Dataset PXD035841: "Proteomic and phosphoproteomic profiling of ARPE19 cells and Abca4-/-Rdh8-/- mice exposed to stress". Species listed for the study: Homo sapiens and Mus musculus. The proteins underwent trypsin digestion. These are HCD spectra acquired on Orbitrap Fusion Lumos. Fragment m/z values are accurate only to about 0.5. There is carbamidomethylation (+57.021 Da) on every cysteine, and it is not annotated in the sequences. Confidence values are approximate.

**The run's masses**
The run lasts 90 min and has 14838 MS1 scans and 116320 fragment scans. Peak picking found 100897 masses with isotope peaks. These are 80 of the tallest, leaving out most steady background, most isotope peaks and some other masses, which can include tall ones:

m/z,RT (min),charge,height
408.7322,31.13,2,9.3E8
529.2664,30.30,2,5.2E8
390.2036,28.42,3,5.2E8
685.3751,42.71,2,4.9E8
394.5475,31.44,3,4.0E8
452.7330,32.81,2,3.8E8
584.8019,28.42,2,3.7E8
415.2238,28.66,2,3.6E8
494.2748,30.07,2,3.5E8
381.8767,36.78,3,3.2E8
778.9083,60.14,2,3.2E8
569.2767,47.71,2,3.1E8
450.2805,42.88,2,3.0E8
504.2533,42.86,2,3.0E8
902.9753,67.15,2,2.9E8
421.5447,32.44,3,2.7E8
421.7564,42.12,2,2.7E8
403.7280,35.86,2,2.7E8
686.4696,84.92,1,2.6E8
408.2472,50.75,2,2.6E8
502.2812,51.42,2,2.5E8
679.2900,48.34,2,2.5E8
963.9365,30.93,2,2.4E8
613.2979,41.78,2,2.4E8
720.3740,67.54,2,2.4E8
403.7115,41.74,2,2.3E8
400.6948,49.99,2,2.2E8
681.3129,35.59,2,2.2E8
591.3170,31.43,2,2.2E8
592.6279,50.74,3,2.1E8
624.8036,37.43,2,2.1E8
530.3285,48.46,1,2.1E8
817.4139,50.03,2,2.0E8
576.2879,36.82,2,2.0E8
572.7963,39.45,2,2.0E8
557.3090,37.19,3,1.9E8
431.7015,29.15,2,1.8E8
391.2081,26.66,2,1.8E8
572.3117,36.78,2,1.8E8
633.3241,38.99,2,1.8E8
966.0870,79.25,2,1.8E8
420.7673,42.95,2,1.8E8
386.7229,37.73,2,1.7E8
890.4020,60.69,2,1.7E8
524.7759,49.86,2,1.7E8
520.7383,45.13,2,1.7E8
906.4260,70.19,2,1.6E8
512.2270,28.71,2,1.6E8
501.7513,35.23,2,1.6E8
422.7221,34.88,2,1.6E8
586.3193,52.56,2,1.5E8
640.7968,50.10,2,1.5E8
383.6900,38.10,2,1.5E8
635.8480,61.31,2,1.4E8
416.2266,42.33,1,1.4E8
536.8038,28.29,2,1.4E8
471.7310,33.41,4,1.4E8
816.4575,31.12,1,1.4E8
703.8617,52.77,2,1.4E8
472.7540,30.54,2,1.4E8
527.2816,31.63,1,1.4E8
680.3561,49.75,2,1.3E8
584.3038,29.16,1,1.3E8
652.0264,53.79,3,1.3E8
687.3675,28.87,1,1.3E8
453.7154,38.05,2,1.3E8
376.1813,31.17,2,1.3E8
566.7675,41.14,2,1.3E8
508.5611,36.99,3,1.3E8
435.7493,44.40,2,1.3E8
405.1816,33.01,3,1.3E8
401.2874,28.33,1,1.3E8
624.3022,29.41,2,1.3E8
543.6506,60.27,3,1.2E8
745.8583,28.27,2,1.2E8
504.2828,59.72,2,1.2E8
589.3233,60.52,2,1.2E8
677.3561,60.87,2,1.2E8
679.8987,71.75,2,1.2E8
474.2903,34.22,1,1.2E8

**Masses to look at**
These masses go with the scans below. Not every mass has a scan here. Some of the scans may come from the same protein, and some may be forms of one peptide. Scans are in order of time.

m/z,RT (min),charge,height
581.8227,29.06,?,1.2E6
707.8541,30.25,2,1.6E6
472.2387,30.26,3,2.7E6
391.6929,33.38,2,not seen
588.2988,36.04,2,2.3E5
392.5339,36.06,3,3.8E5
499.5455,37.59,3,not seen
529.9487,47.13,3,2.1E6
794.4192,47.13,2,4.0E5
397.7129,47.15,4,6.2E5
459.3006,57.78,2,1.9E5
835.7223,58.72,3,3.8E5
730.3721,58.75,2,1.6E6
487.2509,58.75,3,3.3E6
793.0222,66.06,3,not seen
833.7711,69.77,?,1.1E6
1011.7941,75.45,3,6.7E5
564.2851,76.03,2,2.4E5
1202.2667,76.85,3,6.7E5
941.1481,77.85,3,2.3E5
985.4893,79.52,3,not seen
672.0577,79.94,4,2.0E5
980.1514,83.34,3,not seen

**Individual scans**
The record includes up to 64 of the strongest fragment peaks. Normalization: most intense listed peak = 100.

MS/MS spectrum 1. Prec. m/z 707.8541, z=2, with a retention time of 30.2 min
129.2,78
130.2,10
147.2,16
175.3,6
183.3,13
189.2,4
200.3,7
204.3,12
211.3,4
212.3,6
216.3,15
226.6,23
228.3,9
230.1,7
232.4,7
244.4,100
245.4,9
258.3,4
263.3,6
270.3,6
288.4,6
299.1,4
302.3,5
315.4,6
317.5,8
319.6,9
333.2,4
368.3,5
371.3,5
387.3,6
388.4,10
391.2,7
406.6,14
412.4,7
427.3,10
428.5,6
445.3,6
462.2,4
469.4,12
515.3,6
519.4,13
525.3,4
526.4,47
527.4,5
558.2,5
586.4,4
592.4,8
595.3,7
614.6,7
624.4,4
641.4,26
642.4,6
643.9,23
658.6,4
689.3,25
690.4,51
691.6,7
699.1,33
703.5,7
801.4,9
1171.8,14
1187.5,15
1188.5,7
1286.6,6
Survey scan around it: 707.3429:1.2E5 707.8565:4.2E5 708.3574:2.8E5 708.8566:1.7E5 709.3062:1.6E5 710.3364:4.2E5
Assignments:
147.2 → y1 +K
244.4 → y2 +P
315.4 → y3 +A
412.4 → y4 +P
469.4 → y5 +G
526.4 → y6 +G
641.4 → y7 +N(deam)
801.4 → y8 +C
1187.5 → y12
1286.6 → y13 +V
643.9 → y13^2
228.3 → b2 +KV
515.3 → b5 +GTE
1171.8 → b12
129.2 → y1-H2O
624.4 → y7-NH3
211.3 → b2-NH3
368.3 → b4-H2O
200.3 → a2
699.1 → parent-H2O^2
527.4 → y6+i
642.4 → y7+i
1188.5 → y12+i
Candidate peptides:
  KVGTEVCN(deam)GGPAPK, probability 98%

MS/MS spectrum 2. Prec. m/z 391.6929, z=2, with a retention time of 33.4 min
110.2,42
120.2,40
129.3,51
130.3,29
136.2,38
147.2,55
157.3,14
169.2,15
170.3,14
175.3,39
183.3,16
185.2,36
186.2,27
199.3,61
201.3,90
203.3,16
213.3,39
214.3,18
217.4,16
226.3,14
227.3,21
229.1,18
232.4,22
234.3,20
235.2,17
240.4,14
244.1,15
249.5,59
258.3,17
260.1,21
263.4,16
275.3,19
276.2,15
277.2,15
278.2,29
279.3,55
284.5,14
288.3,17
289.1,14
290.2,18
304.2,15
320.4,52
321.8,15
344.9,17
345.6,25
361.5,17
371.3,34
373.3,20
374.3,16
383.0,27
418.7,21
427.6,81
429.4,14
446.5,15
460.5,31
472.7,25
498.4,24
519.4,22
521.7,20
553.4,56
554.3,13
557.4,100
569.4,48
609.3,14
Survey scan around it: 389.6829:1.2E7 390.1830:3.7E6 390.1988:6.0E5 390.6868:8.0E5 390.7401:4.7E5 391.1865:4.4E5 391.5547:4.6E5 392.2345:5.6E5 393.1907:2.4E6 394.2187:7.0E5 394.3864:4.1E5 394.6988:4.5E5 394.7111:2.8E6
Assignments: none made
Candidate peptides: no confident match

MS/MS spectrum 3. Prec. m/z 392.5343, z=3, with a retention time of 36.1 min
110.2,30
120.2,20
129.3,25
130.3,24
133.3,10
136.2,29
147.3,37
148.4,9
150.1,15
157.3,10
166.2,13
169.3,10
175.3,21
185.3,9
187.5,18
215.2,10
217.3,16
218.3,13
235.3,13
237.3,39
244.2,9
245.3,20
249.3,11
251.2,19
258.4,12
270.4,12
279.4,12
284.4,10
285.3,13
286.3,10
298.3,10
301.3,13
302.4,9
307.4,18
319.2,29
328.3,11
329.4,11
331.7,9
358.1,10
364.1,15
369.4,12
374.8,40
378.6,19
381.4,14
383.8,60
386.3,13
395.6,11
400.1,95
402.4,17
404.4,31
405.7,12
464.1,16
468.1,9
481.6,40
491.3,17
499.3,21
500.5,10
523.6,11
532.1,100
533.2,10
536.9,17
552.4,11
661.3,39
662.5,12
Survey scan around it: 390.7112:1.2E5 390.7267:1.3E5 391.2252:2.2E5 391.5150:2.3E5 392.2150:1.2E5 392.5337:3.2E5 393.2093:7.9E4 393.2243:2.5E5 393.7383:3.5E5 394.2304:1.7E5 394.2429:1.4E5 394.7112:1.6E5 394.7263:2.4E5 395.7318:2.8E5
Assignments:
147.3 → y1 +K
307.4 → y2 +C
404.4 → y3 +P
491.3 → y4 +S
400.1 → y7^2 +HGL
481.6 → y8^2 +Y
532.1 → y9^2 +T
215.2 → b2 +LT
129.3 → y1-H2O
110.2 → imm H
136.2 → imm Y
Candidate peptides:
  LTYHGLSPCK, probability 99%

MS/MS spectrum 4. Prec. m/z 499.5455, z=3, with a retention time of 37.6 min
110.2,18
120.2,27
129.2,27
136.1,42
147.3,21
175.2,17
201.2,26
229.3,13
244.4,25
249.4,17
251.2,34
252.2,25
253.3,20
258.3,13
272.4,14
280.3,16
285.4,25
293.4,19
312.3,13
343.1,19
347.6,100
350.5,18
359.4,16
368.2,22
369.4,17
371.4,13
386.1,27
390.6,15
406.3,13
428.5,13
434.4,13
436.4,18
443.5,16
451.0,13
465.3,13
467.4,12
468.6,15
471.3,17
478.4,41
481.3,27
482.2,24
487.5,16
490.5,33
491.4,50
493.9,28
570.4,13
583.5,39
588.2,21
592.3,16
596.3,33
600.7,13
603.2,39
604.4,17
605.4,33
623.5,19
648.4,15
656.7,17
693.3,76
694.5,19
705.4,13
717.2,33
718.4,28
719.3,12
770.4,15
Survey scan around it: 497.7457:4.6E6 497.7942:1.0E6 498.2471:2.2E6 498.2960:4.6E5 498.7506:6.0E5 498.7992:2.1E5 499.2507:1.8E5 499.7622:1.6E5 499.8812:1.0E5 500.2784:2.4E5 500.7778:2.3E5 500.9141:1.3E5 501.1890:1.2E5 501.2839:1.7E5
Assignments:
175.2 → y1 +R
436.4 → y3 +FN
596.3 → y4 +C
693.3 → y5 +P
390.6 → y6^2 +S
386.1 → b3 +HFT
251.2 → b4^2 +D
588.2 → b5 +S
717.2 → b6 +E
359.4 → b6^2
368.2 → b3-H2O
120.2 → imm F
694.5 → y5+i
Candidate peptides:
  HFTDSESPCFNR, probability 99%

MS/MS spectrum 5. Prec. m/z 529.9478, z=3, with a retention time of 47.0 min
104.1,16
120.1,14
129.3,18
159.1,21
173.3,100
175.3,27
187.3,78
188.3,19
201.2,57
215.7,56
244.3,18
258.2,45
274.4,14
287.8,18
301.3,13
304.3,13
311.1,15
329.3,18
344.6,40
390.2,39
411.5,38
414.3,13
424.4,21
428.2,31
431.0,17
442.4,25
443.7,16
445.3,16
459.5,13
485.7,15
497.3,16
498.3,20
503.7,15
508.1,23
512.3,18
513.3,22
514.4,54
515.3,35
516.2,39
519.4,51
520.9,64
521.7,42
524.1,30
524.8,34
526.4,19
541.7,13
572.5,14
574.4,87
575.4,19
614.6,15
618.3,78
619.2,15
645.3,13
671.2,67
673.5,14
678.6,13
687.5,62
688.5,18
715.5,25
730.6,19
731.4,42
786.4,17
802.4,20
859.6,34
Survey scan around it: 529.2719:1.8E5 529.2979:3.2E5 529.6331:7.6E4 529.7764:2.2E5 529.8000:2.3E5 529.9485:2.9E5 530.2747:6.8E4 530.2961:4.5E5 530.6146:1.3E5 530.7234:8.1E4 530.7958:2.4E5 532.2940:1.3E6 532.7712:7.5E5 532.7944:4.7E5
Assignments:
175.3 → y1 +R
274.4 → y2 +V
574.4 → y4 +YH
287.8 → y4^2
687.5 → y5 +L
786.4 → y6 +V
459.5 → y7^2 +M
730.6 → y12^2
244.3 → b2 +KD
428.2 → b4 +IA
802.4 → b7 +QDM
329.3 → a3
411.5 → y3 or y10^3
508.1 → b9^2 or y8-H2O^2
524.1 → parent-H2O^3
104.1 → imm M
575.4 → y4+i
688.5 → y5+i
Candidate peptides:
  KDIAQDMVLYHVR, probability 99%

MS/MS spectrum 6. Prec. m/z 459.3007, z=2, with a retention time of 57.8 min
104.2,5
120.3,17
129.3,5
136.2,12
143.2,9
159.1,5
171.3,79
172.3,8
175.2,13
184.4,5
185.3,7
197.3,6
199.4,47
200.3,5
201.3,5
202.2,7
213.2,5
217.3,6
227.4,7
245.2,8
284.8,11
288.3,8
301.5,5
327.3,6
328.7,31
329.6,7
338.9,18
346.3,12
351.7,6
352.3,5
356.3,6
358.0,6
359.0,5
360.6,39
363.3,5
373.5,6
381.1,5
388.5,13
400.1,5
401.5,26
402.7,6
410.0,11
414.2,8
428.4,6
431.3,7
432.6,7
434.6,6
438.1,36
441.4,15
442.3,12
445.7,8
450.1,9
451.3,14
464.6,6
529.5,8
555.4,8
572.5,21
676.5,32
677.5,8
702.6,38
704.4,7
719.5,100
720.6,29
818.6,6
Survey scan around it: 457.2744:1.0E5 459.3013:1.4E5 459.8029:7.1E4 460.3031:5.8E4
Assignments:
175.2 → y1 +R
288.3 → y2 +L
401.5 → y3 +I
572.5 → y4 +K(carb)
719.5 → y5 +F
360.6 → y5^2
818.6 → y6 +V
410.0 → y6^2
199.4 → b2 +VV
346.3 → b3 +F
555.4 → y4-NH3
171.3 → a2
120.3 → imm F
720.6 → y5+i
Candidate peptides:
  VVFK(carb)ILR, probability 90%

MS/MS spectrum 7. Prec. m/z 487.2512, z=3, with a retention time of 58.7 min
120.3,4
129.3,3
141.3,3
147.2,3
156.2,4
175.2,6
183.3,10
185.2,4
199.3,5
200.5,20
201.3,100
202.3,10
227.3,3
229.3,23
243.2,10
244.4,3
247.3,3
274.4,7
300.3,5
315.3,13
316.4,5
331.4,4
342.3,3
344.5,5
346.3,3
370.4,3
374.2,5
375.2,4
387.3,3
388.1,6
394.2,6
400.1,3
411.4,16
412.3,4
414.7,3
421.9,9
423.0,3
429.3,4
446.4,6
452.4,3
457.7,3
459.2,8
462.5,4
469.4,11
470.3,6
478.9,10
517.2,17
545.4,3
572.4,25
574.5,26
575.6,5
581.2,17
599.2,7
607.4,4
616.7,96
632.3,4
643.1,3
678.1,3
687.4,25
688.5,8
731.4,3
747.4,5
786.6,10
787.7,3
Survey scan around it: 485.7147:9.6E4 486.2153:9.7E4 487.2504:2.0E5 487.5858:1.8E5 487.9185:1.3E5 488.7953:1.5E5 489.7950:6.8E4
Compared with scan 5, the neutral mass is about 128.09 Da lighter. Shared peaks include scan 5's y1, y2, y4, y5 and y6. Shifted by that mass: that scan's b4 to 300.3 (b3 here).
Assignments:
175.2 → y1 +R
274.4 → y2 +V
411.4 → y3 +H
574.5 → y4 +Y
687.4 → y5 +L
786.6 → y6 +V
517.2 → y8^2 +DM
581.2 → y9^2 +Q
616.7 → y10^2 +A
229.3 → b2 +DI
300.3 → b3 +A
201.3 → a2
412.3 → y3+i
575.6 → y4+i
688.5 → y5+i
787.7 → y6+i
Candidate peptides:
  DIAQDMVLYHVR, probability 99%

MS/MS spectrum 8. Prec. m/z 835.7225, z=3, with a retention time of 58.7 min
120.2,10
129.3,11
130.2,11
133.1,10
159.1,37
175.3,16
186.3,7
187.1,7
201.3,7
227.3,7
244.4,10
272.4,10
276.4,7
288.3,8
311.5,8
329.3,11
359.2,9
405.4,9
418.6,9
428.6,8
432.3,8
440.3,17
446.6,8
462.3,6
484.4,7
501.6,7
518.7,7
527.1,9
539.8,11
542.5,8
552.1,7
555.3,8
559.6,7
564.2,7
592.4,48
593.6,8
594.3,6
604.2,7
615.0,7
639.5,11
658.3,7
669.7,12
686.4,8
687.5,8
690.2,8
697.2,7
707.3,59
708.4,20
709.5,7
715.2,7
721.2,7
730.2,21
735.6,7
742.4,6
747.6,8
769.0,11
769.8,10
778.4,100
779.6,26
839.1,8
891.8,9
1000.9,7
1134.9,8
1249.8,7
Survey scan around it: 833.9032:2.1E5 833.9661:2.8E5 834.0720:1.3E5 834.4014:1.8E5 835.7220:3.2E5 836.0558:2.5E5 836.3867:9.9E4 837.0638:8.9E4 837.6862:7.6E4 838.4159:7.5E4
Assignments:
175.3 → y1 +R
288.3 → y2 +L
432.3 → y4 +GS
592.4 → y5 +C
707.3 → y6 +D
778.4 → y7 +A
446.6 → y8^2 +L
1134.9 → y10 +GW
1249.8 → y11 +D
690.2 → y12^2 +E
329.3 → b3 +KLS
669.7 → b6 +PEN
484.4 → b10^2
686.4 → b13^2 +CED
715.2 → b14^2 +G
891.8 → y8 or b17-NH3^2
159.1 → imm W
593.6 → y5+i
708.4 → y6+i
779.6 → y7+i
Candidate peptides:
  KLSPENVAGACEDGWLADCGSLR, probability 99%

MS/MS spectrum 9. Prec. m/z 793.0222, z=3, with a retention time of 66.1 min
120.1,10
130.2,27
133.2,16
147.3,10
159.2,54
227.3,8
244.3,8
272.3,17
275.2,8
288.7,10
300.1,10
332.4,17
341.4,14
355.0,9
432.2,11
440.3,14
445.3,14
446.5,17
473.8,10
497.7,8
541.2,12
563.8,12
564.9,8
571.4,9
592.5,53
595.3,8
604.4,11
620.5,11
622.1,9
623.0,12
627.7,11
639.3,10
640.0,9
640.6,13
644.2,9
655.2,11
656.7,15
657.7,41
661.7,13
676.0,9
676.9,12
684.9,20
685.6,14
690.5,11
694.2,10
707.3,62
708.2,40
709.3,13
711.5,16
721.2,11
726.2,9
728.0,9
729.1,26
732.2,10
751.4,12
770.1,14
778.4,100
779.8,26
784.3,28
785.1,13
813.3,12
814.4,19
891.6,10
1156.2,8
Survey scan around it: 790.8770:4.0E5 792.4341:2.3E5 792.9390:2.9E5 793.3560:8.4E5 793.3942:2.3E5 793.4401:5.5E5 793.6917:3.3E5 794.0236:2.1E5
Compared with scan 8, this peptide measures about 128.10 Da lighter. Recurring here: that scan's y4, y5, y6, y7 and y8^2. Shifted by that mass: scan 8's b6 to 541.2 (b5 here).
Assignments:
432.2 → y4
592.5 → y5 +C
707.3 → y6 +D
778.4 → y7 +A
891.6 → y8 +L
446.5 → y8^2
770.1 → y13^2
541.2 → b5
640.6 → b6 +V
711.5 → b7 +A
751.4 → b8-NH3
159.2 → imm W
Candidate peptides:
  LSPENVAGACEDGWLADCGSLR, probability 90%

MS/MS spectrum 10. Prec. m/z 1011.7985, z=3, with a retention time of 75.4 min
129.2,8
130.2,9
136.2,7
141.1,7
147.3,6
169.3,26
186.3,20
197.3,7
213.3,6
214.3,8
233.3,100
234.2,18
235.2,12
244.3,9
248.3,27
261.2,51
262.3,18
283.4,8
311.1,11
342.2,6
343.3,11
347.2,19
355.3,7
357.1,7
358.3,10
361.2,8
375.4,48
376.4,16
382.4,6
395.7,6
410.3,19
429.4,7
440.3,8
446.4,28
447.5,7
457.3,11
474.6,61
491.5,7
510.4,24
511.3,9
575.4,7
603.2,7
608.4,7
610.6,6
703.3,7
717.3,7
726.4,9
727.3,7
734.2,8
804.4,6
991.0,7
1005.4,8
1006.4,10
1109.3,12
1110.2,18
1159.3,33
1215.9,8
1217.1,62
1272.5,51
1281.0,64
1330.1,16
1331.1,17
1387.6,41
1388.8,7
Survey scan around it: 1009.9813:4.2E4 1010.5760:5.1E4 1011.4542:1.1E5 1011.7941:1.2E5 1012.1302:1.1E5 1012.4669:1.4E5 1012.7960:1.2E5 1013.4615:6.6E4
Assignments:
147.3 → y1 +K
248.3 → y2 +T
510.4 → y4 +YV
726.4 → y6 +TD
1109.3 → y19^2
261.2 → b2 +M(ox)I
375.4 → b3 +N
474.6 → b4 +V
717.3 → b6 +QD
129.2 → y1-H2O
130.2 → y1-NH3
608.4 → y5-NH3
357.1 → b3-H2O
358.3 → b3-NH3
457.3 → b4-NH3
233.3 → a2
446.4 → a4
347.2 → y3 or a3
136.2 → imm Y
376.4 → b3+i
511.3 → y4+i
Candidate peptides:
  M(ox)INVQDVAECPHFSSFADELTDYVTK as its M+1 isotope, probability 80%
  M(ox)INVQ(deam)DVAECPHFSSFADELTDYVTK, probability 5%
  anything else, probability 15%
Either deamidation, or the instrument picked a heavier isotope.

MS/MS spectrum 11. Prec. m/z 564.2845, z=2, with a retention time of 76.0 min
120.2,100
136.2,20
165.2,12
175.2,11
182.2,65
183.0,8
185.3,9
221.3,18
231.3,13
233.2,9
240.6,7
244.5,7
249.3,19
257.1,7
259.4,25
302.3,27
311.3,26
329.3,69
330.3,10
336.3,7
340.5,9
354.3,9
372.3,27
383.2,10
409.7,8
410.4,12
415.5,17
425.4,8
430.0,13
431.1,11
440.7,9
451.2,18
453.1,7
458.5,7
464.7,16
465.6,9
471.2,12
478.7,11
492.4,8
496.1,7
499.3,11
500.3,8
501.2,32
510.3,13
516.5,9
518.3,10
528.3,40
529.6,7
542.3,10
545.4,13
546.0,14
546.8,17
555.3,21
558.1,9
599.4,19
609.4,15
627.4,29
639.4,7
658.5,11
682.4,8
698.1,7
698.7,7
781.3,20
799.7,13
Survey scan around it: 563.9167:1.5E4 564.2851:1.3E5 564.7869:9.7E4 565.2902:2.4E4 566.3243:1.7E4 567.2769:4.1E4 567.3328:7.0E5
Assignments:
182.2 → y1 +Y
329.3 → y2 +F
501.2 → y4 +AT
259.4 → b2 +EE
372.3 → b3 +I
471.2 → b4 +V
528.3 → b5 +G
627.4 → b6 +V
799.7 → b8 +AT
311.3 → y2-H2O
639.4 → y6-H2O
354.3 → b3-H2O
609.4 → b6-H2O
231.3 → a2
555.3 → parent-H2O^2
120.2 → imm F
136.2 → imm Y
Candidate peptides:
  EEIVGVATFY, probability 99%

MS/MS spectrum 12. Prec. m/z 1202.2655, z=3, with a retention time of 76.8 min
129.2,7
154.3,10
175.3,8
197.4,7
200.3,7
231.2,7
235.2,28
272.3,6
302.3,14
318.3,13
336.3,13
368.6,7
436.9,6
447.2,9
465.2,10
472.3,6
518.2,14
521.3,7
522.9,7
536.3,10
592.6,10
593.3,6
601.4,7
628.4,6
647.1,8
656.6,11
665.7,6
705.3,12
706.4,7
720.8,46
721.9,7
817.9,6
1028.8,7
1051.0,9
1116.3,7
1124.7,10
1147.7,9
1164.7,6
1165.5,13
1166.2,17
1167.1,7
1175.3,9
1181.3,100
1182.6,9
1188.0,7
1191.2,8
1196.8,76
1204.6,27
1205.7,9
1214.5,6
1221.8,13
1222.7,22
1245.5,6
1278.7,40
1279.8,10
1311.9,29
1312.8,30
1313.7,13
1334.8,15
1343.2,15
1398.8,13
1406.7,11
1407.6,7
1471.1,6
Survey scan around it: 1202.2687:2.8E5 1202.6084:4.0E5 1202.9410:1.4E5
Assignments: none made
Candidate peptides: no confident match

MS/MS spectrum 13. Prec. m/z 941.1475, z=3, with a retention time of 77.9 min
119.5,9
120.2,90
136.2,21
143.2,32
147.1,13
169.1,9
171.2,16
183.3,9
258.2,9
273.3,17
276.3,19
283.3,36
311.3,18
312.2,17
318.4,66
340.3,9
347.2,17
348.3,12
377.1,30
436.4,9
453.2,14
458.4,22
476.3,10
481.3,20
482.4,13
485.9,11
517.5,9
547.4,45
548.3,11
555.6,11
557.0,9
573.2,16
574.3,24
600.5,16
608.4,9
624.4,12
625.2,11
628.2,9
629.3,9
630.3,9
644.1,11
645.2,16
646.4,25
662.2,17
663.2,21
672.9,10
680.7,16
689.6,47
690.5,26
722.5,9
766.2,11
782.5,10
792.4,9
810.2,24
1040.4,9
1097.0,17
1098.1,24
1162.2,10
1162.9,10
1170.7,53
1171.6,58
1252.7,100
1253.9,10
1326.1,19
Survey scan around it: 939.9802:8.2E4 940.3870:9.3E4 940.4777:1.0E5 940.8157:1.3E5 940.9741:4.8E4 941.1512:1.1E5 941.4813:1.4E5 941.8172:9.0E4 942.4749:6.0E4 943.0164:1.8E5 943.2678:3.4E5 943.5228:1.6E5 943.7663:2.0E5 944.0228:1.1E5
Assignments:
147.1 → y1 +K
276.3 → y2 +E
377.1 → y3 +T
547.4 → y5 +GI
646.4 → y6 +V
689.6 → y12^2
1097.0 → y19^2
1170.7 → y20^2 +F
1326.1 → y22^2 +FY
171.2 → b2 +GL
318.4 → b3 +F
481.3 → b4 +Y
628.2 → b5 +F
624.4 → b10^2
672.9 → b11^2 +P
722.5 → b12^2 +V
258.2 → y2-H2O
629.3 → y6-NH3
792.4 → y7-NH3
143.2 → a2
120.2 → imm F
136.2 → imm Y
548.3 → y5+i
Candidate peptides:
  GLFYFDNSFRPVPLEQTYVGITEK as its M+1 isotope, probability 85%
  anything else, probability 15%

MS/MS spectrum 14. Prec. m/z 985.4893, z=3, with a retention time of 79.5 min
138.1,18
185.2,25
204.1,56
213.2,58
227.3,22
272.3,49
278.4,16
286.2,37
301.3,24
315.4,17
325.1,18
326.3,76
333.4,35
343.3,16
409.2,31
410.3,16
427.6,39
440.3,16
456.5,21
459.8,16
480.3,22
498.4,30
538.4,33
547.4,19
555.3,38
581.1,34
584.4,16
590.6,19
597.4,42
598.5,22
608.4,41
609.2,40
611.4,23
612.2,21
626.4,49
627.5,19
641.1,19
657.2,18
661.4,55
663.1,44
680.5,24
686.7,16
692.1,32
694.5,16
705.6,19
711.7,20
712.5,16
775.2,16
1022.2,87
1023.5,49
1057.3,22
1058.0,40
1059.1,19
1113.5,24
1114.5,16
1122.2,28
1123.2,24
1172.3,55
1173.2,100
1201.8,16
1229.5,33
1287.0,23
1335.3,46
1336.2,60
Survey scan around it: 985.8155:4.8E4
Assignments:
204.1 → y2 +GK
333.4 → y3 +E
547.4 → y5 +TL
661.4 → y6 +N
692.1 → y12^2
705.6 → y19^3
1172.3 → y21^2 +TQ
286.2 → b3 +GDI
498.4 → b5 +PD
611.4 → b6 +L
712.5 → b7 +T
480.3 → b5-H2O
694.5 → b7-H2O
456.5 → y8^2 or b9^2
1022.2 → y18^2 or b19^2
Candidate peptides:
  GDIPDLTQAPSSLM(ox)ETLEQHLNTLEGK as its M+1 isotope, probability 65%
  GDIPDLTQAPSSLM(ox)ETLEQ(deam)HLNTLEGK, probability 10%
  GDIPDLTQAPSSLM(ox)ETLEQHLN(deam)TLEGK, probability 5%
  anything else, probability 20%

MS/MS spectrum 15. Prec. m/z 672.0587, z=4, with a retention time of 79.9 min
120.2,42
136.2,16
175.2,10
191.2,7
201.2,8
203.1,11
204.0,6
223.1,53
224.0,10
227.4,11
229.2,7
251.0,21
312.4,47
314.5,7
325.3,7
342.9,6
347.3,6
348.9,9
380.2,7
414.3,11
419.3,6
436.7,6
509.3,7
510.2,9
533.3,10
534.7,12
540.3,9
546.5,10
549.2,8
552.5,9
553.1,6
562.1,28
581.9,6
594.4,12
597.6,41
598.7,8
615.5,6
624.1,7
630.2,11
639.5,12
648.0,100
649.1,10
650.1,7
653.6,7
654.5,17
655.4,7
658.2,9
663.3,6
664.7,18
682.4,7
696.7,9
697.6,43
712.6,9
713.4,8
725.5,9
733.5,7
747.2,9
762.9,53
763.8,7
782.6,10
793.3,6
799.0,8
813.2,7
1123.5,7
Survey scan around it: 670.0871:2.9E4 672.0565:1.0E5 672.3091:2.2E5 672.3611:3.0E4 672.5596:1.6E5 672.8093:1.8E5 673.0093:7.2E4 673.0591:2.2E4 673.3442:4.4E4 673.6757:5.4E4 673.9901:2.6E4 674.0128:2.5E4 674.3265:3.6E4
Assignments:
175.2 → y1 +R
312.4 → y2 +H
540.3 → y4 +ID
533.3 → y8^2
562.1 → y9^2 +G
597.6 → y10^2 +A
648.0 → y11^2 +T
697.6 → y12^2 +V
762.9 → y13^2 +M
251.0 → b2 +SY
414.3 → b3 +Y
630.2 → b5 +TD
696.7 → b12^2
747.2 → b13^2 +T
782.6 → b14^2 +A
725.5 → b6-H2O
223.1 → a2
120.2 → imm F
136.2 → imm Y
Candidate peptides:
  SYYTDLEAFAMVTAGLCHDIDHR, probability 99%

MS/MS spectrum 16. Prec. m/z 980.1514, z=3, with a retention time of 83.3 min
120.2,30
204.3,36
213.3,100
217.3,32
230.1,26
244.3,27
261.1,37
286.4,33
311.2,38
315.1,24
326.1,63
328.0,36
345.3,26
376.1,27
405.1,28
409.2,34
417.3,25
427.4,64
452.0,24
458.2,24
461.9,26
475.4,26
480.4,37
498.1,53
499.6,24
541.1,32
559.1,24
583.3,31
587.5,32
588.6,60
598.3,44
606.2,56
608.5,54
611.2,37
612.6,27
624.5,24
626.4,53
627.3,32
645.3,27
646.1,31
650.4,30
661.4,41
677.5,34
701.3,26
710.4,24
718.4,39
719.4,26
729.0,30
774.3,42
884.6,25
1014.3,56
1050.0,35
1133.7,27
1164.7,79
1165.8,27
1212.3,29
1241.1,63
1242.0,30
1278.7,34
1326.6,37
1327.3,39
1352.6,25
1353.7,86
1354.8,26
Assignments:
204.3 → y2 +GK
661.4 → y6
774.3 → y7 +L
1050.0 → y19^2
1164.7 → y21^2 +TQ
1278.7 → y23^2 +DL
1327.3 → y24^2 +P
498.1 → b5
611.2 → b6 +L
315.1 → y3-H2O
1014.3 → b19^2 or y18^2
Candidate peptides:
  GDIPDLTQAPSSLMETLEQ(deam)HLNTLEGK, probability 55%
  GDIPDLTQ(deam)APSSLMETLEQHLNTLEGK, probability 15%
  anything else, probability 30%
The doubt is over which residue is modified.

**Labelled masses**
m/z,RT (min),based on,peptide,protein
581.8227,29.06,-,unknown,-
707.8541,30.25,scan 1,KVGTEVCN(deam)GGPAPK,Pde6b
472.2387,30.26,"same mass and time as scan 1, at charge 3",KVGTEVCN(deam)GGPAPK,Pde6b
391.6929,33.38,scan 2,unknown,-
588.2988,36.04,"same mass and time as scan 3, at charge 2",LTYHGLSPCK,Rnf14
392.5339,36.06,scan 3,LTYHGLSPCK,Rnf14
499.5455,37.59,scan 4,HFTDSESPCFNR,Rnf14
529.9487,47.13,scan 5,KDIAQDMVLYHVR,Pde6b
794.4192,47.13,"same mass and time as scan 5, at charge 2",KDIAQDMVLYHVR,Pde6b
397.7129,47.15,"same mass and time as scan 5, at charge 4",KDIAQDMVLYHVR,Pde6b
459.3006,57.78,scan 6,VVFK(carb)ILR,Pde6b
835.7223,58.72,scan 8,KLSPENVAGACEDGWLADCGSLR,Pde6b
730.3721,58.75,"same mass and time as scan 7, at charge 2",DIAQDMVLYHVR,Pde6b
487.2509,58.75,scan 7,DIAQDMVLYHVR,Pde6b
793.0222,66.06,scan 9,LSPENVAGACEDGWLADCGSLR,Pde6b
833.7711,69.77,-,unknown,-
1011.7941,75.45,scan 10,M(ox)INVQDVAECPHFSSFADELTDYVTK as its M+1 isotope (uncertain),Pde6b
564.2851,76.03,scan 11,EEIVGVATFY,Pde6b (or a close relative)
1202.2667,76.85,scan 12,unknown,-
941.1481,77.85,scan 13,GLFYFDNSFRPVPLEQTYVGITEK as its M+1 isotope,Snrnp200
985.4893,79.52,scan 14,GDIPDLTQAPSSLM(ox)ETLEQHLNTLEGK as its M+1 isotope (uncertain),"Snap91, if the peptide is right"
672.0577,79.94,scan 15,SYYTDLEAFAMVTAGLCHDIDHR,Pde6b
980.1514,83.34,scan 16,GDIPDLTQAPSSLMETLEQ(deam)HLNTLEGK (uncertain),"Snap91, if the peptide is right"

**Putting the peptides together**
- Scans 1, 5, 6, 7, 8, 9, 10, 11 and 15: 9 peptides of Rod cGMP-specific 3',5'-cyclic phosphodiesterase subunit beta (Pde6b, P23440). These scans cover residues 26-48, 75-81, 148-173, 393-402, 445-457, 580-602 and 836-849 of its 856 residues. 1 of the peptides could also come from a close relative.
- Scans 3 and 4: 2 peptides of E3 ubiquitin-protein ligase RNF14 (Rnf14, Q9JI90). These scans cover residues 343-352 and 446-457 of its 485 residues.